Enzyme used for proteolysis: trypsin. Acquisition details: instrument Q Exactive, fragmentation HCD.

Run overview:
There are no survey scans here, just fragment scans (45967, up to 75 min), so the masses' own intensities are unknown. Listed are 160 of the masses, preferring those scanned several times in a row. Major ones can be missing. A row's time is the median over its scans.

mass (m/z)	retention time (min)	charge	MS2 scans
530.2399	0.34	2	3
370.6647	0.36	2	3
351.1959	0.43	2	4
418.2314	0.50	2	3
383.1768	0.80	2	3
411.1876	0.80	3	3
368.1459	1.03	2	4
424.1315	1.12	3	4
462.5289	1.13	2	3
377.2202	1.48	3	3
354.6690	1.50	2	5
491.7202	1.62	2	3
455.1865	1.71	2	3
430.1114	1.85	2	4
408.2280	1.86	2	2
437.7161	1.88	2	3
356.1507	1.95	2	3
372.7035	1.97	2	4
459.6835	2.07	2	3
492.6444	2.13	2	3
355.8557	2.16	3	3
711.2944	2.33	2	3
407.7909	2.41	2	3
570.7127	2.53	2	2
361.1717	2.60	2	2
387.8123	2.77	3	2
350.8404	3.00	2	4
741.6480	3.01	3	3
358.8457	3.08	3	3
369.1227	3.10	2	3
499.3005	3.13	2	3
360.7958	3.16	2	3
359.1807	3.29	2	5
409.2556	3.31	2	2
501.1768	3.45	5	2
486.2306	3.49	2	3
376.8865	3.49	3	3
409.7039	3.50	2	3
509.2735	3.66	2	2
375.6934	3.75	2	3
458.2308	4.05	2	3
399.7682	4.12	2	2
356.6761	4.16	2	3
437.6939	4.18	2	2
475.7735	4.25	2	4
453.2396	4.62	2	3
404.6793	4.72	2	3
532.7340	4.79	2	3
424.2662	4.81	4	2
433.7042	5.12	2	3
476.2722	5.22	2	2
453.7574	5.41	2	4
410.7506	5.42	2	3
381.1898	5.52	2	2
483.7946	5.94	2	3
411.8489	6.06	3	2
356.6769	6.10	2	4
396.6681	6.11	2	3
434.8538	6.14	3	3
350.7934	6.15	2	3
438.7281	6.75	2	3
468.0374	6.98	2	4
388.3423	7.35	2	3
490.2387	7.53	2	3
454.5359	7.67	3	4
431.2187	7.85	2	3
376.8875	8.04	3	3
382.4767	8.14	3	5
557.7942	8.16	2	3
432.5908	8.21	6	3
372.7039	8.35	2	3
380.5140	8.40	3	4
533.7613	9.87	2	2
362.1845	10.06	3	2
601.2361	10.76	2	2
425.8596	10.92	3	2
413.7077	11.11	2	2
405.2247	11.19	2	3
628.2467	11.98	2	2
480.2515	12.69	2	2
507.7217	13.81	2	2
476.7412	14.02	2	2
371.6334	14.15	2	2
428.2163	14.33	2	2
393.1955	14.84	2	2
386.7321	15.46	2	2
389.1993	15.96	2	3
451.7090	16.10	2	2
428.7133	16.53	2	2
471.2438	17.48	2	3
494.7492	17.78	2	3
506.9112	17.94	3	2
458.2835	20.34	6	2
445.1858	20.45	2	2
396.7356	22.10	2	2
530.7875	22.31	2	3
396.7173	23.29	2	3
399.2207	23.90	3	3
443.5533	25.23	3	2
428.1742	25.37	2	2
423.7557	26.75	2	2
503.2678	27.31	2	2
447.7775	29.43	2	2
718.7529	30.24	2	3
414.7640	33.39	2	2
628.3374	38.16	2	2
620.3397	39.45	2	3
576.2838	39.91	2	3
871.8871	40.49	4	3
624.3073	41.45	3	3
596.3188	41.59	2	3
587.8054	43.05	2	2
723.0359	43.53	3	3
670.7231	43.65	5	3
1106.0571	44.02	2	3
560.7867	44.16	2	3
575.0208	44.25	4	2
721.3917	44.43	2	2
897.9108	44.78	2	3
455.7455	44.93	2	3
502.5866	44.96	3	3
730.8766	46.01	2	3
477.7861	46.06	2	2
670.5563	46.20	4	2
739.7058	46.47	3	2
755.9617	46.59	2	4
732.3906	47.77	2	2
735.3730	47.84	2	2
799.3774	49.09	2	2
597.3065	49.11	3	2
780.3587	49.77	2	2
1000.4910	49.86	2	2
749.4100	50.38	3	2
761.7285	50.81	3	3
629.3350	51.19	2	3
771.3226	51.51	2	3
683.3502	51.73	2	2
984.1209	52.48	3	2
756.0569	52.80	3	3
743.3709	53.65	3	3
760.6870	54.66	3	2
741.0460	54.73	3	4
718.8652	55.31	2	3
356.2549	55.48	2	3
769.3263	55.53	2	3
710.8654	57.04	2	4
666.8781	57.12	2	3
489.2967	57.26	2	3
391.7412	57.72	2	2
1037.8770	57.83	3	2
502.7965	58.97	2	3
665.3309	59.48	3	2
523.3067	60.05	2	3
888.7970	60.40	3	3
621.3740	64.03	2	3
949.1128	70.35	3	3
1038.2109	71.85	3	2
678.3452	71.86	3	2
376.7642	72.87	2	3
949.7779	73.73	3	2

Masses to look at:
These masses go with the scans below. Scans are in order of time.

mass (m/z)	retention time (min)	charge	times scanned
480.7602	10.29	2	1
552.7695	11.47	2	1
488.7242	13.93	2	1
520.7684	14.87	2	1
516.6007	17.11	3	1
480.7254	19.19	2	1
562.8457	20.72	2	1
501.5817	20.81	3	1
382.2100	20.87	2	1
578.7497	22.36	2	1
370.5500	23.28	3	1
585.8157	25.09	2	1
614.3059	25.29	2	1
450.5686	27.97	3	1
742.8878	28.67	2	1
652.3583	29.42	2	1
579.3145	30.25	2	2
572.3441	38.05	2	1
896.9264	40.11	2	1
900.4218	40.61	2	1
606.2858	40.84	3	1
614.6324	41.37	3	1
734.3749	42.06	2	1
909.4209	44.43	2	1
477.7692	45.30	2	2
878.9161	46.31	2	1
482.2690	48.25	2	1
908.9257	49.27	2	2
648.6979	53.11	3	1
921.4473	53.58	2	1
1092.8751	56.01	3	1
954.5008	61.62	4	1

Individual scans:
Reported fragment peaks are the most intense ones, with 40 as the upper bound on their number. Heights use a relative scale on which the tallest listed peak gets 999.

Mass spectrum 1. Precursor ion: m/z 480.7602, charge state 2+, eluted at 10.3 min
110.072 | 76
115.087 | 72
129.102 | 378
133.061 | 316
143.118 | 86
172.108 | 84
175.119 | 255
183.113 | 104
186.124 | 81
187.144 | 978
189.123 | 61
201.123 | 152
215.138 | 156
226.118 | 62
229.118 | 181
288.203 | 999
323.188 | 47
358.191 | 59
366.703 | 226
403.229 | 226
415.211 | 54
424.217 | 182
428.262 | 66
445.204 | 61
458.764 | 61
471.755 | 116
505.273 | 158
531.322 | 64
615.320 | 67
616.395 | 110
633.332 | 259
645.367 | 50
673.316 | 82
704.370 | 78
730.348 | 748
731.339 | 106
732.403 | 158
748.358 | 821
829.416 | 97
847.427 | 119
What each peak is:
175.119	y_1
201.123	a_2
229.118	b_2
288.203	y_2
323.188	y_5^2
358.191	y_6-NH3^2
366.703	y_6^2
403.229	y_3
415.211	y_7-H2O^2
424.217	y_7^2
445.204	int(DSNK)
471.755	parent-H2O^2
531.322	y_4
645.367	y_5
673.316	b_6
732.403	y_6
829.416	y_7-H2O
847.427	y_7
ID: LDSNKDLR - 99%

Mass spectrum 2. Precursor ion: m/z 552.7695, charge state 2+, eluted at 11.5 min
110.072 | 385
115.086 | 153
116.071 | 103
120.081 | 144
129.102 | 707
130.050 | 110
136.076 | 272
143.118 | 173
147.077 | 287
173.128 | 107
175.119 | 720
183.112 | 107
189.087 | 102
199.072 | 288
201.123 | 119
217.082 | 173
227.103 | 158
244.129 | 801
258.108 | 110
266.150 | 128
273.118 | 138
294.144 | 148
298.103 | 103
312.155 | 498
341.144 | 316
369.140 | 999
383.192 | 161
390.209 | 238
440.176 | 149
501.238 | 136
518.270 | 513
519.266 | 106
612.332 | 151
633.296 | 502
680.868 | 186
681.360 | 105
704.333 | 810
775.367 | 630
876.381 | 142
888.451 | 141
What each peak is:
173.128	int(SL-CO)
175.119	y_1
183.112	int(SL-H2O)
189.087	a_2
199.072	b_2-H2O
201.123	int(SL)
217.082	b_2
258.108	int(AAD)
312.155	b_3-H2O
383.192	b_4-H2O
390.209	y_4
501.238	y_5-NH3
518.270	y_5
633.296	y_6
704.333	y_7
775.367	y_8
888.451	y_9
ID: ESLAADQGTGR - 99%

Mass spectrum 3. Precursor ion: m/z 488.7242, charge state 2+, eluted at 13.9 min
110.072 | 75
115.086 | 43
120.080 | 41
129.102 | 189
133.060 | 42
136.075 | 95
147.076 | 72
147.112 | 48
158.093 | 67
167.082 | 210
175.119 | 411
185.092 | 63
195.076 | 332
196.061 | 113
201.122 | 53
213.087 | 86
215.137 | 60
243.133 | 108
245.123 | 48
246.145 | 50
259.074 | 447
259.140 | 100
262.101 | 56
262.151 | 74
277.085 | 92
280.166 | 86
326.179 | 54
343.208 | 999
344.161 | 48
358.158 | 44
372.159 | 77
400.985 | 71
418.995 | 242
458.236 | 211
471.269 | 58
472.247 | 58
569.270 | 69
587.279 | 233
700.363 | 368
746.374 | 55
What each peak is:
158.093	y_1-NH3
175.119	y_1
213.087	b_2-CH4SO
215.137	int(LE-CO)
243.133	int(LE)
259.074	b_2-H2O
277.085	b_2
326.179	y_3-NH3
343.208	y_3
358.158	int(LED)
372.159	b_3-H2O
458.236	y_4
569.270	y_5-H2O
587.279	y_5
700.363	y_6
ID: EM[Oxidation]LEDPAR - 99%

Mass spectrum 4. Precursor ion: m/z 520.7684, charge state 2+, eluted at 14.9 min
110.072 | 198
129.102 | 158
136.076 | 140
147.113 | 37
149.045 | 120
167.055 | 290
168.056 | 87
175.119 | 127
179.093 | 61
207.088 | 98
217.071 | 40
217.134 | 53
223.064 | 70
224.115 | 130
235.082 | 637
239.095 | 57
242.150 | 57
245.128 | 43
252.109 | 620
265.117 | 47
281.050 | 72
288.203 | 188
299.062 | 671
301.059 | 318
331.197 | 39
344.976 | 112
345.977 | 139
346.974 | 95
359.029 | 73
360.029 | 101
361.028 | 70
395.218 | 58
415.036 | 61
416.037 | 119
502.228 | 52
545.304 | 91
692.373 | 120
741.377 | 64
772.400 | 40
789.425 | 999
What each peak is:
110.072	immonium H
175.119	y_1
217.134	int(PF-CO)
224.115	a_2
235.082	b_2-NH3
245.128	int(PF)
252.109	b_2
288.203	y_2
395.218	y_7^2
502.228	int(PFAGE)
545.304	y_5
692.373	y_6
772.400	y_7-NH3
789.425	y_7
ID: NHPFAGEIR - 90%

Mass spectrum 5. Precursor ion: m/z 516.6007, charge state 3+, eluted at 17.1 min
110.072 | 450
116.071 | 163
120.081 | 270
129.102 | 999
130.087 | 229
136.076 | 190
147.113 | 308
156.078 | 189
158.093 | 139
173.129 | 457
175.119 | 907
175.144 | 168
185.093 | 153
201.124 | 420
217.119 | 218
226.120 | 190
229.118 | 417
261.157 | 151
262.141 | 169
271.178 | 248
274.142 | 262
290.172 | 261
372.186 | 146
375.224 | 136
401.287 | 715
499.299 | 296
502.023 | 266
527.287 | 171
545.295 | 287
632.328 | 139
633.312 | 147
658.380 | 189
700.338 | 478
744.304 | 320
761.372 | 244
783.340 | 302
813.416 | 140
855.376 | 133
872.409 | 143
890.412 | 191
What each peak is:
129.102	y_1-H2O
130.087	y_1-NH3
147.113	y_1
262.141	y_2
372.186	y_6-H2O^2
375.224	y_3
527.287	b_5-H2O
545.295	b_5
633.312	y_5
658.380	b_6
761.372	y_6
872.409	y_7-H2O
890.412	y_7
ID: VKETSIEQEELN[Deamidated]K - 95%

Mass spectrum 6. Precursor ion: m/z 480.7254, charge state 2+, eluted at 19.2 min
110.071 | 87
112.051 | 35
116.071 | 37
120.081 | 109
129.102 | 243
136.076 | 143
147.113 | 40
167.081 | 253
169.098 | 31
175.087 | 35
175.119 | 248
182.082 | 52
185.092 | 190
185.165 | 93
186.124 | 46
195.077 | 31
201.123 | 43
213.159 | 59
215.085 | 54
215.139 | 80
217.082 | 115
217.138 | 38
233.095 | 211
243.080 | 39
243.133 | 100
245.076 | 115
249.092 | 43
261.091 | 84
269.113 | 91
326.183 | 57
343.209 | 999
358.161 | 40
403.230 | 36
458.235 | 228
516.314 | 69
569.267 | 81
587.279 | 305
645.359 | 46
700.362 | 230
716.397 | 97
Relative to scan 3, the neutral mass is about 16.00 Da lighter. Shared peaks include that scan's y_1, y_3, y_4, y_5 and y_6. Moved by the same mass: scan 3's b_2 to 261.091.
What each peak is:
169.098	int(PA)
175.119	y_1
215.139	int(LE-CO)
217.082	int(ED-CO)
233.095	a_2
243.080	b_2-H2O
243.133	int(LE)
245.076	int(ED)
261.091	b_2
326.183	y_3-NH3
343.209	y_3
358.161	int(LED)
458.235	y_4
569.267	y_5-H2O
587.279	y_5
700.362	y_6
ID: EMLEDPAR - 99%

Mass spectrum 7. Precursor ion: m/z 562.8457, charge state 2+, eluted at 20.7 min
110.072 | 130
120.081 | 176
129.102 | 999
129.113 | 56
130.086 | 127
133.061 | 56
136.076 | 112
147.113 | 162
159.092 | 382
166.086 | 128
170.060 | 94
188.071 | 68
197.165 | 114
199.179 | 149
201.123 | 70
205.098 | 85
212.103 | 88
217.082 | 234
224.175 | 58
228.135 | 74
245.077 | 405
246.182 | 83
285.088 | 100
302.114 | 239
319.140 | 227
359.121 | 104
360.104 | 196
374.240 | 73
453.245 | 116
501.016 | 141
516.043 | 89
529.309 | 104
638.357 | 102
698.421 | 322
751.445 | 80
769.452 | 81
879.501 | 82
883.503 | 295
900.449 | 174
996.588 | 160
What each peak is:
129.102	y_1-H2O
130.086	y_1-NH3
147.113	y_1
224.175	b_2-H2O
246.182	y_2
374.240	y_3
453.245	int(PNLQ)
638.357	b_6
698.421	y_6
751.445	b_7
769.452	y_7
879.501	b_8
883.503	y_8
996.588	y_9
ID: KLNAPNLQVK - 99%

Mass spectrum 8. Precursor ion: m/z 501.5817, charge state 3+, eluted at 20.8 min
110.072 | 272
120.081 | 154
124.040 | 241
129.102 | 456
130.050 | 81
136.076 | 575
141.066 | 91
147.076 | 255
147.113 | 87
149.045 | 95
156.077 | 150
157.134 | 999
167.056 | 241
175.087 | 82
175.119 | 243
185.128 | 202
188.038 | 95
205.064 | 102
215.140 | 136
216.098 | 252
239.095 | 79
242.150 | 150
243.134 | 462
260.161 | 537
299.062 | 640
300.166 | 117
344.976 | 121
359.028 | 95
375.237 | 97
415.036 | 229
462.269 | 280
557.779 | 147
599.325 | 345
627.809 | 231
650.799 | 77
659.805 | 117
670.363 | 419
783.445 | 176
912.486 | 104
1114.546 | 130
What each peak is:
110.072	immonium H
157.134	a_2
175.119	y_1
185.128	b_2
205.064	int(GM[Oxidation])
215.140	int(EL-CO)
242.150	b_3
243.134	int(EL)
300.166	y_5^2
375.237	y_3
462.269	y_4
557.779	y_10^2
599.325	y_5
627.809	y_12-CH4SO^2
650.799	y_12-H2O^2
659.805	y_12^2
670.363	y_6
783.445	y_7
912.486	y_8
1114.546	y_10
ID: ALGM[Oxidation]SDELAHSSIR - 99%

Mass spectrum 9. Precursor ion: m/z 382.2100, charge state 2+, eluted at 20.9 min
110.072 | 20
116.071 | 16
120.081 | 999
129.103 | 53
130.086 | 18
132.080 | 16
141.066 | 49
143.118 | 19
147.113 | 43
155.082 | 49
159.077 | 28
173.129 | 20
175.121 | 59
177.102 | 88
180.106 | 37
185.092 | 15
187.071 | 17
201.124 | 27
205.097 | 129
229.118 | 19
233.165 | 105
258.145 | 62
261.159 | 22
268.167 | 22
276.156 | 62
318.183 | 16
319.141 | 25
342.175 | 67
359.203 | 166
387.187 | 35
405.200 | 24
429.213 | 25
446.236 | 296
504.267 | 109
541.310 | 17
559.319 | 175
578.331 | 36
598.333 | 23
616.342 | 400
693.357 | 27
What each peak is:
120.081	immonium F
173.129	int(LS-CO)
175.121	y_1
177.102	a_2
185.092	int(SP)
201.124	int(LS)
205.097	b_2
258.145	int(GLS)
318.183	b_3
342.175	y_3-NH3
359.203	y_3
429.213	y_4-NH3
446.236	y_4
541.310	y_5-H2O
559.319	y_5
598.333	y_6-H2O
616.342	y_6
ID: FGLSPSR - 99%

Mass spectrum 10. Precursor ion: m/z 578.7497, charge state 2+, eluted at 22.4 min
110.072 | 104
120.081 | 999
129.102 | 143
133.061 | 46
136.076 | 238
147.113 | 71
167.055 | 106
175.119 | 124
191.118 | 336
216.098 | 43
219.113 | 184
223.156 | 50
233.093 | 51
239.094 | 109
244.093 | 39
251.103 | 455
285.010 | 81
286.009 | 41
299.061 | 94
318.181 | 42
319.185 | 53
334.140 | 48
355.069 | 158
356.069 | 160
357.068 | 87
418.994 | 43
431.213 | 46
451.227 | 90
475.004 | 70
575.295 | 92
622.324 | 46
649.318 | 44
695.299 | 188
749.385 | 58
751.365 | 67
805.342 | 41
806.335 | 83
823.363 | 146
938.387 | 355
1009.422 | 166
What each peak is:
120.081	immonium F
175.119	y_1
191.118	a_2
216.098	int(DQ-CO)
219.113	b_2
244.093	int(DQ)
334.140	b_3
451.227	y_3
695.299	y_5
805.342	y_6-H2O
806.335	y_6-NH3
823.363	y_6
938.387	y_7
1009.422	y_8
ID: FADQDEFER - 99%

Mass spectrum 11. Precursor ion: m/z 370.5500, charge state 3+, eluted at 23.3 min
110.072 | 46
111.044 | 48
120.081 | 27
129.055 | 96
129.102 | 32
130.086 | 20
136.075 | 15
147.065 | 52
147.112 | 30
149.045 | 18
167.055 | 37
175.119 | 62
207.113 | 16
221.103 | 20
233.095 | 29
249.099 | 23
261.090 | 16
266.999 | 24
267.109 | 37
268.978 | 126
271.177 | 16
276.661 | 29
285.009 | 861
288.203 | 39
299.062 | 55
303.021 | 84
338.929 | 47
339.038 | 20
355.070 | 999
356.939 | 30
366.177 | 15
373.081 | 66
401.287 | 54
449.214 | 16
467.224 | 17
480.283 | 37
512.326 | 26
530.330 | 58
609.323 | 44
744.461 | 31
What each peak is:
110.072	immonium H
175.119	y_1
271.177	y_2-NH3
288.203	y_2
366.177	b_3
401.287	y_3
449.214	b_4-H2O
467.224	b_4
530.330	y_4
744.461	y_6
ID: VEHTIEIIR - 90%

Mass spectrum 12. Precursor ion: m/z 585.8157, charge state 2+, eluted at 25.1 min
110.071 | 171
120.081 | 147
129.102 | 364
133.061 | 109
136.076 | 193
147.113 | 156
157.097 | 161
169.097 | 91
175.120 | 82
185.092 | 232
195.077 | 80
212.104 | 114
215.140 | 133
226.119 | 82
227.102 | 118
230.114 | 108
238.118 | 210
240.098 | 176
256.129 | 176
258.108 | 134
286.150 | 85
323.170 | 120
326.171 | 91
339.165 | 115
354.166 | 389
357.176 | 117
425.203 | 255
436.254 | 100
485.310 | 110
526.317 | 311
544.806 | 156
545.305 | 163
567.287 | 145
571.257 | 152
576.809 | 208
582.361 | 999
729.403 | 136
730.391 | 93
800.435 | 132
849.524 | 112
What each peak is:
129.102	y_1-H2O
147.113	y_1
226.119	int(PQ)
230.114	a_2
240.098	b_2-H2O
258.108	b_2
323.170	int(PPQ)
354.166	b_3-NH3
425.203	b_4-NH3
436.254	int(PPQI)
485.310	y_4
571.257	b_5-H2O
576.809	parent-H2O^2
582.361	y_5
729.403	y_6
800.435	y_7
849.524	y_8-CH4SO
ID: QELAM[Oxidation]PPQIK - 99%

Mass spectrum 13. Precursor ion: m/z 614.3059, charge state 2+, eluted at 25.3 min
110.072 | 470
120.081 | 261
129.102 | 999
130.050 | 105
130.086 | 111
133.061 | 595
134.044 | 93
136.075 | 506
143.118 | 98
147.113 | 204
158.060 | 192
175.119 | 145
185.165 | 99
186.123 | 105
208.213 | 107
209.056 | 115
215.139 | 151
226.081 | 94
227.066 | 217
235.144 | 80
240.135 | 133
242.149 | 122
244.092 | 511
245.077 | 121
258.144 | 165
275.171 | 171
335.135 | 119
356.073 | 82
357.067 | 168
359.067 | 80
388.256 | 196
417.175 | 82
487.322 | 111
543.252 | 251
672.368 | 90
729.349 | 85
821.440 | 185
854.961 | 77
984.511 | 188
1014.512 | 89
What each peak is:
129.102	y_1-H2O
130.086	y_1-NH3
136.075	immonium Y
147.113	y_1
226.081	b_2-H2O
227.066	b_2-NH3
244.092	b_2
258.144	y_2-NH3
275.171	y_2
335.135	int(YGN)
388.256	y_3
487.322	y_4
821.440	y_7
984.511	y_8
ID: DQYGNYVIQK - 98%

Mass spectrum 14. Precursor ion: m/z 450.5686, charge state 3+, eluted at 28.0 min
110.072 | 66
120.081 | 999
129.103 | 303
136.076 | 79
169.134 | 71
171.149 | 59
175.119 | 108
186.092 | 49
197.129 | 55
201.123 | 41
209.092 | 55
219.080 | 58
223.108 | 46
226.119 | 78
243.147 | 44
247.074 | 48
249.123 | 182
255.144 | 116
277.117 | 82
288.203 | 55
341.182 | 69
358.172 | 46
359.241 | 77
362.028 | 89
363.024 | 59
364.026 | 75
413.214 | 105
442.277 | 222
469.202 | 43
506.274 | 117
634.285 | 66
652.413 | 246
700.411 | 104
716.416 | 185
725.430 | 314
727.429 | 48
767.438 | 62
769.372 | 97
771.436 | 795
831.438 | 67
What each peak is:
120.081	immonium F
175.119	y_1
249.123	a_2
277.117	b_2
341.182	int(KDP)
358.172	int(NKD)
359.241	y_3
442.277	y_4-CH4SO
506.274	y_4
634.285	b_5
652.413	y_6-CH4SO
716.416	y_6
767.438	y_7-CH4SO
831.438	y_7
ID: FENKDPLM[Oxidation]LAR - 99%

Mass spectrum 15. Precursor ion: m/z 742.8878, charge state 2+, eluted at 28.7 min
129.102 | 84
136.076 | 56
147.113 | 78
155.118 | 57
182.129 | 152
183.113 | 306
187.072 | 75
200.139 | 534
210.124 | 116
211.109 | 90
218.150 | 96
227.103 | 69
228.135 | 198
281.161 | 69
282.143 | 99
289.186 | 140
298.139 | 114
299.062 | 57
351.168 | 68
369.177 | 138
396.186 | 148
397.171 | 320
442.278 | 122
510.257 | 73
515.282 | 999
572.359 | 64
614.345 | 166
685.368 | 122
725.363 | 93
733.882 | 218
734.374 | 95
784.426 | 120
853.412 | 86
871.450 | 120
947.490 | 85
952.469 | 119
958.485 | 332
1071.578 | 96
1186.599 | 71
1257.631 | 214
What each peak is:
129.102	y_1-H2O
147.113	y_1
187.072	int(AD)
200.139	a_2
210.124	b_2-H2O
211.109	b_2-NH3
218.150	y_2
227.103	int(PE)
228.135	b_2
281.161	b_3-H2O
282.143	b_3-NH3
289.186	y_3
298.139	int(PEA)
369.177	int(PEAA)
396.186	b_4-H2O
397.171	b_4-NH3
510.257	b_5-NH3
515.282	y_5
614.345	y_6
733.882	parent-H2O^2
734.374	parent-NH3^2
853.412	b_8-H2O
871.450	y_8
952.469	b_9-H2O
958.485	y_9
1071.578	y_10
1186.599	y_11
1257.631	y_12
ID: QVADLSEQVPEAAK - 99%

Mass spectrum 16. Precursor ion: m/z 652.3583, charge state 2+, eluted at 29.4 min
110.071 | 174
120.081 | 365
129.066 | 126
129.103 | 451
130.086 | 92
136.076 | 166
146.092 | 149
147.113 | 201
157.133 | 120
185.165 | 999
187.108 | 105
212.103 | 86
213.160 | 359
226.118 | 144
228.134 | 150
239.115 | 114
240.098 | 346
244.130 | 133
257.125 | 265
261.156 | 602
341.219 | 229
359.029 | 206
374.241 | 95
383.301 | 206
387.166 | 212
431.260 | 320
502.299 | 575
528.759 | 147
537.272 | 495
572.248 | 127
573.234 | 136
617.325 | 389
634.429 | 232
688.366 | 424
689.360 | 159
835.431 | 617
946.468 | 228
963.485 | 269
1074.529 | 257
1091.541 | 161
What each peak is:
120.081	immonium F
129.066	int(AG)
129.103	y_1-H2O
130.086	y_1-NH3
147.113	y_1
185.165	a_2
213.160	b_2
228.134	int(VQ)
244.130	y_2-NH3
257.125	int(QQ)
261.156	y_2
341.219	b_3
374.241	y_3
431.260	y_4
502.299	y_5
537.272	y_10-H2O^2
617.325	y_6
688.366	y_7
835.431	y_8
946.468	y_9-NH3
963.485	y_9
1074.529	y_10-NH3
1091.541	y_10
ID: LVQQFADAGINK - 99%

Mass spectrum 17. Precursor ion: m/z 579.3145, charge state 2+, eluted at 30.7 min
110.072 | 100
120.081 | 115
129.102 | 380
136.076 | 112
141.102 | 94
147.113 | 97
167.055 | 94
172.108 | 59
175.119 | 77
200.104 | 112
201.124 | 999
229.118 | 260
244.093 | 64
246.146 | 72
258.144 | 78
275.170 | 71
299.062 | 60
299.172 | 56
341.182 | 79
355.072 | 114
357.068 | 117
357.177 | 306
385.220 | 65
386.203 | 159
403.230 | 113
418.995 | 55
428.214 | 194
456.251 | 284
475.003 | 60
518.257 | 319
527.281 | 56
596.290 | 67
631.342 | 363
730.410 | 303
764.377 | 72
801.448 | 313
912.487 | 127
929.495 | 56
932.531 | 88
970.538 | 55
What each peak is:
129.102	y_1-H2O
147.113	y_1
172.108	int(QA-CO)
200.104	int(QA)
201.124	a_2
229.118	b_2
244.093	int(DQ)
258.144	y_2-NH3
275.170	y_2
299.172	int(QAV)
357.177	b_3
385.220	y_3-H2O
386.203	y_3-NH3
403.230	y_3
428.214	b_4
456.251	y_8-H2O^2
518.257	y_4
527.281	b_5
631.342	y_5
730.410	y_6
801.448	y_7
912.487	y_8-NH3
ID: DIQAVIDQQK - 99%

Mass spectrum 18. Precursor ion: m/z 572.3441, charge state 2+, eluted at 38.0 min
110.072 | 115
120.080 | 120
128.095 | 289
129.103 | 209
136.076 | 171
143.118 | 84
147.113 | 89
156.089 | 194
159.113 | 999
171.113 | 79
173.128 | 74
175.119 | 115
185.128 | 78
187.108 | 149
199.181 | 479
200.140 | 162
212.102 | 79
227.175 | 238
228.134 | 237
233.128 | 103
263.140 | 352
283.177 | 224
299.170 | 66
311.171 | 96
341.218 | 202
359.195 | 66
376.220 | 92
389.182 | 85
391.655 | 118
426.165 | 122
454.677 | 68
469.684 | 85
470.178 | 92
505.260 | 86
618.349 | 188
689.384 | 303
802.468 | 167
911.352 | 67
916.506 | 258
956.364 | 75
What each peak is:
129.103	y_1-H2O
147.113	y_1
199.181	a_2
227.175	b_2
299.170	int(NLA)
341.218	b_3
359.195	y_3-NH3
376.220	y_3
505.260	y_4
618.349	y_5
689.384	y_6
802.468	y_7
916.506	y_8
ID: ILNLALEQTK via the M+1 peak - 99%

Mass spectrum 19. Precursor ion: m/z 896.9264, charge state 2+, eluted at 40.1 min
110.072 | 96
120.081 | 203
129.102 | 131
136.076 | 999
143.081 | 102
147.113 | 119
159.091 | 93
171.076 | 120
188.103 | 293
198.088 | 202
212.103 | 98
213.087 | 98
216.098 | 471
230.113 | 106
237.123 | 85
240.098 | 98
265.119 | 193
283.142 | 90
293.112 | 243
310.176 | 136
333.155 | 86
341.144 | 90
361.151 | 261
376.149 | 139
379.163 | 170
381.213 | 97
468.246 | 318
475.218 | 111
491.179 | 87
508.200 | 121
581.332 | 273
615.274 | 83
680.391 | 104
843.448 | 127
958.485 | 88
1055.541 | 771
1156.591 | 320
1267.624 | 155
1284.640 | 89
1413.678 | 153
What each peak is:
129.102	y_1-H2O
136.076	immonium Y
147.113	y_1
188.103	a_2
198.088	b_2-H2O
212.103	int(QT-H2O)
213.087	int(PD)
216.098	b_2
230.113	int(QT)
237.123	int(TY-CO)
265.119	int(TY)
293.112	int(YE)
310.176	y_2
361.151	b_3-H2O
376.149	int(PDY)
379.163	b_3
381.213	y_3
468.246	y_4
475.218	int(PDYV)
491.179	b_4-NH3
508.200	b_4
581.332	y_5
680.391	y_6
843.448	y_7
958.485	y_8
1055.541	y_9
1156.591	y_10
1267.624	y_11-NH3
1284.640	y_11
1413.678	y_12
ID: NTYEQTPDYVLSAYK via the M+1 peak - 90%

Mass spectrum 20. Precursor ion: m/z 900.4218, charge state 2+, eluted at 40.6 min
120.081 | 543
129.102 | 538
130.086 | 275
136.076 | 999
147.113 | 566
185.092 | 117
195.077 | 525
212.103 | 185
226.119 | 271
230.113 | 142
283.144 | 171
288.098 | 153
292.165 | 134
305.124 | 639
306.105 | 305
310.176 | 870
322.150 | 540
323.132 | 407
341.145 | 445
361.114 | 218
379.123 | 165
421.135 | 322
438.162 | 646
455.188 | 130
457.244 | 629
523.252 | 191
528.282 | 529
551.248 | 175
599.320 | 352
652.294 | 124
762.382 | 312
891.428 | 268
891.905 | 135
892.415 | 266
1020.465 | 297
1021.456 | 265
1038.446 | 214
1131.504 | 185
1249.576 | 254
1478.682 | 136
What each peak is: none
ID: unknown

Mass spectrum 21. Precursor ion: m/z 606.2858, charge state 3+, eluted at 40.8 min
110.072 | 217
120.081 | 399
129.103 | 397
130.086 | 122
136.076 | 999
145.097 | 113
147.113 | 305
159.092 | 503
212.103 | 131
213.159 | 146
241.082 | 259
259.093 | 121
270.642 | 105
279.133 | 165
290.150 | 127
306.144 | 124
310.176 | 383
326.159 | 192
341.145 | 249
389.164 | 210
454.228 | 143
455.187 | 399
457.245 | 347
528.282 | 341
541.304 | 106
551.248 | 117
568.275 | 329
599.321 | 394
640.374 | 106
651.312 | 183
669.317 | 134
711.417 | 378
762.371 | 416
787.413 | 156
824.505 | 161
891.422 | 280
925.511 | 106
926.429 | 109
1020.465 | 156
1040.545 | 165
What each peak is:
120.081	immonium F
129.103	y_1-H2O
130.086	y_1-NH3
136.076	immonium Y
147.113	y_1
212.103	b_2
241.082	int(EE-H2O)
259.093	int(EE)
290.150	int(AAF)
306.144	int(YAA)
310.176	y_2
341.145	int(PQD)
454.228	int(PQDI)
455.187	b_4
457.245	y_3
528.282	y_4
551.248	b_5-NH3
568.275	b_5
599.321	y_5
651.312	b_6-H2O
669.317	b_6
762.371	y_6
891.422	y_7
926.429	b_8
1020.465	y_8
ID: NPQDITQEEYAAFYK - 99%

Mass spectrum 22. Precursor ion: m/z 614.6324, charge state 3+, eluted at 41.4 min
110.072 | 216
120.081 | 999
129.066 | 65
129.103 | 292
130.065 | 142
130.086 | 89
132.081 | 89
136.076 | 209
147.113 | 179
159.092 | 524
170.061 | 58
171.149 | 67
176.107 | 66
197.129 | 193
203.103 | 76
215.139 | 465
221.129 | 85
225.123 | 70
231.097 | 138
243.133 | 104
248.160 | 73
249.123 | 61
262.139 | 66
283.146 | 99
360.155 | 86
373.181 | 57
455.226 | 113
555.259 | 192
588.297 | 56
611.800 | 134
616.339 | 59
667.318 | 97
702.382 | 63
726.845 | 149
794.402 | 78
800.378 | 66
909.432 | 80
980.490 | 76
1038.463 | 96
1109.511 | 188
What each peak is:
120.081	immonium F
129.103	y_1-H2O
130.086	y_1-NH3
147.113	y_1
203.103	int(TE-CO)
215.139	a_2
221.129	int(FT-CO)
225.123	b_2-H2O
231.097	int(TE)
243.133	b_2
249.123	int(FT)
262.139	y_2
555.259	y_9^2
611.800	y_10^2
667.318	y_11-H2O^2
726.845	y_12^2
794.402	y_6
800.378	y_13^2
909.432	y_7
1038.463	y_8
1109.511	y_9
ID: ELFTEIAEDKEQFDK - 99%

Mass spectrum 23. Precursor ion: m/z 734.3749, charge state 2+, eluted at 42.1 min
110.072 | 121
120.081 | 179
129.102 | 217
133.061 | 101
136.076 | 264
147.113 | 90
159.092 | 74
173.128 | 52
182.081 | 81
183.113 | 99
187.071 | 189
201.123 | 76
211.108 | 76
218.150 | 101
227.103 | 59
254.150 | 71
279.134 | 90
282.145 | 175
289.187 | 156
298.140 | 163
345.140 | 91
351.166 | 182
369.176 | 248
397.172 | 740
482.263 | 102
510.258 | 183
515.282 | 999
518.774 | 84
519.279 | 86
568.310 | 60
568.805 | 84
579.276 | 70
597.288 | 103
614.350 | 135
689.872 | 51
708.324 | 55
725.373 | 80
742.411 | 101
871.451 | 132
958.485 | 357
Against scan 15, this peptide measures about 17.03 Da lighter. The peaks in common include that scan's y_1, y_2, y_3, y_5, y_6, y_8 and y_9. Moved by the same mass: that scan's b_2 to 211.108.
What each peak is:
129.102	y_1-H2O
147.113	y_1
183.113	a_2
187.071	int(AD)
201.123	y_2-NH3
211.108	b_2
218.150	y_2
227.103	int(PE)
254.150	a_3
282.145	b_3
289.187	y_3
298.140	int(PEA)
345.140	int(SEQ)
369.176	a_4
397.172	b_4
482.263	a_5
510.258	b_5
515.282	y_5
579.276	b_6-H2O
597.288	b_6
614.350	y_6
708.324	b_7-H2O
742.411	y_7
871.451	y_8
958.485	y_9
ID: [Gln->pyro-Glu]-QVADLSEQVPEAAK - 99%

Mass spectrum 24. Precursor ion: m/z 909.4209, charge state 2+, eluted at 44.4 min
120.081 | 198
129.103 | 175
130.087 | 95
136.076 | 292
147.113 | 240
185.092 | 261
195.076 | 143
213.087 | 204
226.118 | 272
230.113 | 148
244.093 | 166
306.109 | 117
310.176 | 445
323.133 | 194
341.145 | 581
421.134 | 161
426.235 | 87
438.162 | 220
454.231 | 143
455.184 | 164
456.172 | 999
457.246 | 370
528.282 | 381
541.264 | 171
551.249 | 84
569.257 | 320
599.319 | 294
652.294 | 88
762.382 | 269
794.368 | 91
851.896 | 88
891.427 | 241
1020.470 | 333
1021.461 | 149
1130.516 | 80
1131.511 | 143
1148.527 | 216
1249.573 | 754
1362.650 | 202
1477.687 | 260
Relative to scan 21, the neutral mass is about 0.99 Da heavier. Recurring here: that scan's y_1, y_2, y_3, y_4, y_5, y_6, y_7 and y_8. Shifted by that mass: that scan's b_4 to 456.172, b_5 to 569.257.
What each peak is:
120.081	immonium F
129.103	y_1-H2O
130.087	y_1-NH3
136.076	immonium Y
147.113	y_1
185.092	a_2
195.076	b_2-H2O
213.087	b_2
226.118	int(PQ)
230.113	int(TQ)
244.093	int(QD)
310.176	y_2
323.133	b_3-H2O
341.145	b_3
438.162	b_4-H2O
454.231	int(PQDI)
456.172	b_4
457.246	y_3
528.282	y_4
541.264	a_5
551.249	b_5-H2O
569.257	b_5
599.319	y_5
652.294	b_6-H2O
762.382	y_6
794.368	y_13-H2O^2
851.896	y_14^2
891.427	y_7
1020.470	y_8
1130.516	y_9-H2O
1148.527	y_9
1249.573	y_10
1362.650	y_11
1477.687	y_12
ID: N[Deamidated]PQDITQEEYAAFYK - 99%

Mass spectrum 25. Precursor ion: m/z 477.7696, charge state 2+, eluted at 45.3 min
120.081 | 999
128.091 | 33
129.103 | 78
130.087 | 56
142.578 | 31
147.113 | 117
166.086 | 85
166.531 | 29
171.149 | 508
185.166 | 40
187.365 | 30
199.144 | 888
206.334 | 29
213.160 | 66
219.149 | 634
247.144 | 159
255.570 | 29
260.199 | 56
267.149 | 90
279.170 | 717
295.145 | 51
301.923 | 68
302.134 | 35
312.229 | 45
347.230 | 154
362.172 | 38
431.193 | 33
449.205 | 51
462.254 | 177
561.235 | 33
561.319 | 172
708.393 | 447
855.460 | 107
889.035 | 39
What each peak is:
120.081	immonium F
129.103	y_1-H2O
130.087	y_1-NH3
147.113	y_1
219.149	a_2
247.144	b_2
260.199	y_2
267.149	int(FF-CO)
295.145	int(FF)
302.134	int(VDS)
347.230	y_3
362.172	int(FVD)
449.205	int(FVDS)
462.254	y_4
561.319	y_5
708.393	y_6
855.460	y_7
ID: VFFVDSLK - 99%

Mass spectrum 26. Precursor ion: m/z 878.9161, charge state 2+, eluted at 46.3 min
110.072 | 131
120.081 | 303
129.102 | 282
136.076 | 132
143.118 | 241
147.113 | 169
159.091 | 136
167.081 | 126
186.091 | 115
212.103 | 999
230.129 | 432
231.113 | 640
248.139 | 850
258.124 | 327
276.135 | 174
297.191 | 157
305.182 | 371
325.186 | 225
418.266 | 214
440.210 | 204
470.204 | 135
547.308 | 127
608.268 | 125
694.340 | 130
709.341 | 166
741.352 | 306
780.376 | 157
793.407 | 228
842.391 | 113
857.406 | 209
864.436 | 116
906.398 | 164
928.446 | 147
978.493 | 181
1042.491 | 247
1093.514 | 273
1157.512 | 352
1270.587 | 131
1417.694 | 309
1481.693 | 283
What each peak is:
120.081	immonium F
129.102	y_1-H2O
136.076	immonium Y
147.113	y_1
212.103	int(PN)
248.139	a_2
258.124	b_2-H2O
276.135	b_2
305.182	y_3
325.186	int(PNI)
418.266	y_4
470.204	b_4-NH3
547.308	y_5
694.340	y_6
741.352	y_13^2
793.407	y_7-CH4SO
857.406	y_7
928.446	y_8
978.493	y_9-CH4SO
1042.491	y_9
1093.514	y_10-CH4SO
1157.512	y_10
1270.587	y_11
1417.694	y_13-CH4SO
1481.693	y_13
ID: QFPNIDNAYM[Oxidation]ELGTK - 99%

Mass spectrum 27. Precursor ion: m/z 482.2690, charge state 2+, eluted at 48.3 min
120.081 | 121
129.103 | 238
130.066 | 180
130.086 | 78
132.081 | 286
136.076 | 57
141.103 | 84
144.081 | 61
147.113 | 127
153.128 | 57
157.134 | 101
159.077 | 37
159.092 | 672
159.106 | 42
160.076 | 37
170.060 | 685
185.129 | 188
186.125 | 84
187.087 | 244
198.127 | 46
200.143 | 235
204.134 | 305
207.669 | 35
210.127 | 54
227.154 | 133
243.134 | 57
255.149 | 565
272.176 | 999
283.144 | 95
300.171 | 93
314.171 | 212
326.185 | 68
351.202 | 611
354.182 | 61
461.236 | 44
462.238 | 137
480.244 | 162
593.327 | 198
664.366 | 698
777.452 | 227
What each peak is:
120.081	immonium F
129.103	y_1-H2O
130.086	y_1-NH3
147.113	y_1
157.134	int(IA-CO)
159.092	immonium W
185.129	int(IA)
186.125	y_2-H2O
204.134	y_2
243.134	int(LE)
272.176	a_2
300.171	b_2
314.171	int(ALE)
351.202	y_3
461.236	int(ALEF)
462.238	y_4-H2O
480.244	y_4
593.327	y_5
664.366	y_6
777.452	y_7
ID: WIALEFGK - 99%

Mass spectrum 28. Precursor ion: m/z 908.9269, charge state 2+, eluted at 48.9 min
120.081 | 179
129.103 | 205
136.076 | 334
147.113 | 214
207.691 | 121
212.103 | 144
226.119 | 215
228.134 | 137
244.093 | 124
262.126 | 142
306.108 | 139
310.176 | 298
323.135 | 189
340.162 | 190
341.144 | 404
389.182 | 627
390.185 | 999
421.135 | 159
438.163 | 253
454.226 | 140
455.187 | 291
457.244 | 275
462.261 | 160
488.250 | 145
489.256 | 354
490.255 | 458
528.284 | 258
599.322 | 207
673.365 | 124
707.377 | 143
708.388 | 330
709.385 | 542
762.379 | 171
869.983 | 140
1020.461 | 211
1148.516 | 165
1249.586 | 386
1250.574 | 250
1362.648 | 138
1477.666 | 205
The same neutral mass as scan 21, at another charge, but 8 min later. Shared peaks include scan 21's b_4, y_1, y_2, y_3, y_4, y_5, y_6 and y_8.
What each peak is:
120.081	immonium F
129.103	y_1-H2O
136.076	immonium Y
147.113	y_1
212.103	b_2
226.119	int(PQ)
244.093	int(QD)
310.176	y_2
323.135	b_3-NH3
340.162	b_3
341.144	int(PQD)
438.163	b_4-NH3
454.226	int(PQDI)
455.187	b_4
457.244	y_3
528.284	y_4
599.322	y_5
762.379	y_6
1020.461	y_8
1148.516	y_9
1249.586	y_10
1362.648	y_11
1477.666	y_12
ID: NPQDITQEEYAAFYK - 99%

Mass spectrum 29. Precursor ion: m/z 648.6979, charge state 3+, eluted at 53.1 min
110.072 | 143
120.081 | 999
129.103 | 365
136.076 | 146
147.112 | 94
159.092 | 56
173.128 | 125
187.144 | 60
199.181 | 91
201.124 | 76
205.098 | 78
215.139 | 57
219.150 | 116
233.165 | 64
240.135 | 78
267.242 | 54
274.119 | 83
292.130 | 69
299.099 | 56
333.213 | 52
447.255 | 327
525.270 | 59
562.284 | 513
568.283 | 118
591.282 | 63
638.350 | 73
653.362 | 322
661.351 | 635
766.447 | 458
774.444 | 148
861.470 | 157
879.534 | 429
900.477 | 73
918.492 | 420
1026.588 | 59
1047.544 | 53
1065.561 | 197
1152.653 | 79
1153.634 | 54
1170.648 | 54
What each peak is:
120.081	immonium F
129.103	y_1-H2O
147.112	y_1
173.128	int(SL-CO)
201.124	int(SL)
205.098	int(FG)
274.119	int(FGS-H2O)
292.130	int(FGS)
333.213	y_3
447.255	y_5
525.270	int(PLANE)
562.284	y_6
638.350	int(PLANEL)
653.362	b_6
661.351	y_7
766.447	b_7
774.444	y_8
861.470	y_9
879.534	b_8
900.477	y_10-H2O
918.492	y_10
1026.588	b_9
1047.544	y_11-H2O
1065.561	y_11
1152.653	b_11-H2O
1153.634	b_11-NH3
1170.648	b_11
ID: KPLANELLFGSLVDGGSVK - 99%

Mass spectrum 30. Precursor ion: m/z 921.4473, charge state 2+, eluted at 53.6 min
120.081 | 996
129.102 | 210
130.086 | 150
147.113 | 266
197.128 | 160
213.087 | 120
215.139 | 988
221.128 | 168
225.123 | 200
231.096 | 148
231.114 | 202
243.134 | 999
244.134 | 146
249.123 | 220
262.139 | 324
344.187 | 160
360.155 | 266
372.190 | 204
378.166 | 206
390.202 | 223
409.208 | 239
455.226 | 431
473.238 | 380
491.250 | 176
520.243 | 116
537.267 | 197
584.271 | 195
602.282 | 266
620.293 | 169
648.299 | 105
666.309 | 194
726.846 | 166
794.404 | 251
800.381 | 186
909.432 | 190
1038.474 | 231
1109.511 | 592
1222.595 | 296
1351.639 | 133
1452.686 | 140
Same neutral mass as scan 22, in a different charge state, but 12 min later. The peaks in common include that scan's y_1, y_2, y_6, y_7, y_8, y_9, y_12^2 and y_13^2.
What each peak is:
120.081	immonium F
129.102	y_1-H2O
130.086	y_1-NH3
147.113	y_1
213.087	int(TE-H2O)
215.139	a_2
221.128	int(FT-CO)
225.123	b_2-H2O
231.096	int(TE)
231.114	int(FT-H2O)
243.134	b_2
249.123	int(FT)
262.139	y_2
360.155	int(FTE-H2O)
372.190	b_3-H2O
378.166	int(FTE)
390.202	b_3
409.208	y_3
473.238	b_4-H2O
491.250	b_4
520.243	y_4-NH3
537.267	y_4
602.282	b_5-H2O
620.293	b_5
648.299	y_5-H2O
666.309	y_5
726.846	y_12^2
794.404	y_6
800.381	y_13^2
909.432	y_7
1038.474	y_8
1109.511	y_9
1222.595	y_10
1351.639	y_11
1452.686	y_12
ID: ELFTEIAEDKEQFDK - 99%

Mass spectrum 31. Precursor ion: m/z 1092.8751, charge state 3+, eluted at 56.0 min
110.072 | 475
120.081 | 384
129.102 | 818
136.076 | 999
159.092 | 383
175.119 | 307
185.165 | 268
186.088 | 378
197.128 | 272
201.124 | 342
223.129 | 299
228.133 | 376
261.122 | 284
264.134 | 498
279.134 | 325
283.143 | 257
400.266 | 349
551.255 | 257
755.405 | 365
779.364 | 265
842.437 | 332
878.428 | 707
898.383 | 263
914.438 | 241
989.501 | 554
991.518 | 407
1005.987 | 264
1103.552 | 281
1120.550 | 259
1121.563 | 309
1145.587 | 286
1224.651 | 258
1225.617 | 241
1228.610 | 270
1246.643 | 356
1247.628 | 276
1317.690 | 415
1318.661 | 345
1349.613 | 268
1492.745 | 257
What each peak is:
110.072	immonium H
120.081	immonium F
136.076	immonium Y
175.119	y_1
264.134	a_2
400.266	y_3
755.405	y_6
842.437	y_7
989.501	y_8
1005.987	b_17-H2O^2
1145.587	y_10
1224.651	y_22^2
1246.643	y_11
1317.690	y_12
ID: QYYEQDPELHQALTQIATGVFSPEEPKR via the M+2 peak - 80%; or QYYEQ[Deamidated]DPELHQALTQIATGVFSPEEPKR via the M+1 peak - 10%

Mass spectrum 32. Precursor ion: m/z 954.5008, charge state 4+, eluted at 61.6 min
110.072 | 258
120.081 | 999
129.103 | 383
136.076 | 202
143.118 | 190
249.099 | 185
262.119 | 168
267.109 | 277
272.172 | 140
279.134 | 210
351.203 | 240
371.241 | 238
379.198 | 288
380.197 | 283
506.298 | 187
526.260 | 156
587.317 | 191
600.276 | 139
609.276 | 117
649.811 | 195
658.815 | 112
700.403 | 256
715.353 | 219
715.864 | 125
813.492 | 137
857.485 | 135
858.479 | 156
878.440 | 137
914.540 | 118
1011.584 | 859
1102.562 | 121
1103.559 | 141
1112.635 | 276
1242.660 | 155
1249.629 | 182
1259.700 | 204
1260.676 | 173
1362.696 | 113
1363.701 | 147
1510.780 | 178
What each peak is:
110.072	immonium H
120.081	immonium F
249.099	b_2-H2O
262.119	int(NF)
267.109	b_2
272.172	y_2
371.241	y_3
380.197	b_3
506.298	y_9^2
587.317	y_5
600.276	b_12-H2O^2
609.276	b_12^2
649.811	b_13-H2O^2
658.815	b_13^2
700.403	y_6
715.353	b_14^2
813.492	y_7
914.540	y_8
1011.584	y_9
1112.635	y_10
1242.660	y_11-NH3
1259.700	y_11
ID: EHIADAVEHGASVLLGGKPDALGGNFFTPTILTDVPR - 55%; or EHIADAVEHGASVLLGGQPDALGGNFFTPTILTDVPR - 30%

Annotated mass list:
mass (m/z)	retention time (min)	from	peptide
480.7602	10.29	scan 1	LDSNKDLR
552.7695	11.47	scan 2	ESLAADQGTGR
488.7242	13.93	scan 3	EM[Oxidation]LEDPAR
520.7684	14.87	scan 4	NHPFAGEIR
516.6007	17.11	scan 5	VKETSIEQEELN[Deamidated]K
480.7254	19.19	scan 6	EMLEDPAR
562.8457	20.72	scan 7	KLNAPNLQVK
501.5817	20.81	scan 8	ALGM[Oxidation]SDELAHSSIR
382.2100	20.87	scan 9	FGLSPSR
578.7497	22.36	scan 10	FADQDEFER
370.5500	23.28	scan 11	VEHTIEIIR
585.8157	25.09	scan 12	QELAM[Oxidation]PPQIK
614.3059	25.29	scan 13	DQYGNYVIQK
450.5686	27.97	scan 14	FENKDPLM[Oxidation]LAR
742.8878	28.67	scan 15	QVADLSEQVPEAAK
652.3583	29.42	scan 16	LVQQFADAGINK
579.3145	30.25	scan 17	DIQAVIDQQK
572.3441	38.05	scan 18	ILNLALEQTK via the M+1 peak
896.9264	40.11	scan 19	NTYEQTPDYVLSAYK via the M+1 peak
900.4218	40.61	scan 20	no label
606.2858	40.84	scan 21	NPQDITQEEYAAFYK
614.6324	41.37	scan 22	ELFTEIAEDKEQFDK
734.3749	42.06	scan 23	[Gln->pyro-Glu]-QVADLSEQVPEAAK
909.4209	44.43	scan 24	N[Deamidated]PQDITQEEYAAFYK
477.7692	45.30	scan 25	VFFVDSLK
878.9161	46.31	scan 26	QFPNIDNAYM[Oxidation]ELGTK
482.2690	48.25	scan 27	WIALEFGK
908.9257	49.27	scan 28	NPQDITQEEYAAFYK
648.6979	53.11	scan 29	KPLANELLFGSLVDGGSVK
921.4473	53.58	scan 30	ELFTEIAEDKEQFDK
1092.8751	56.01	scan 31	QYYEQDPELHQALTQIATGVFSPEEPKR via the M+2 peak (uncertain)
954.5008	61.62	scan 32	EHIADAVEHGASVLLGGKPDALGGNFFTPTILTDVPR (uncertain)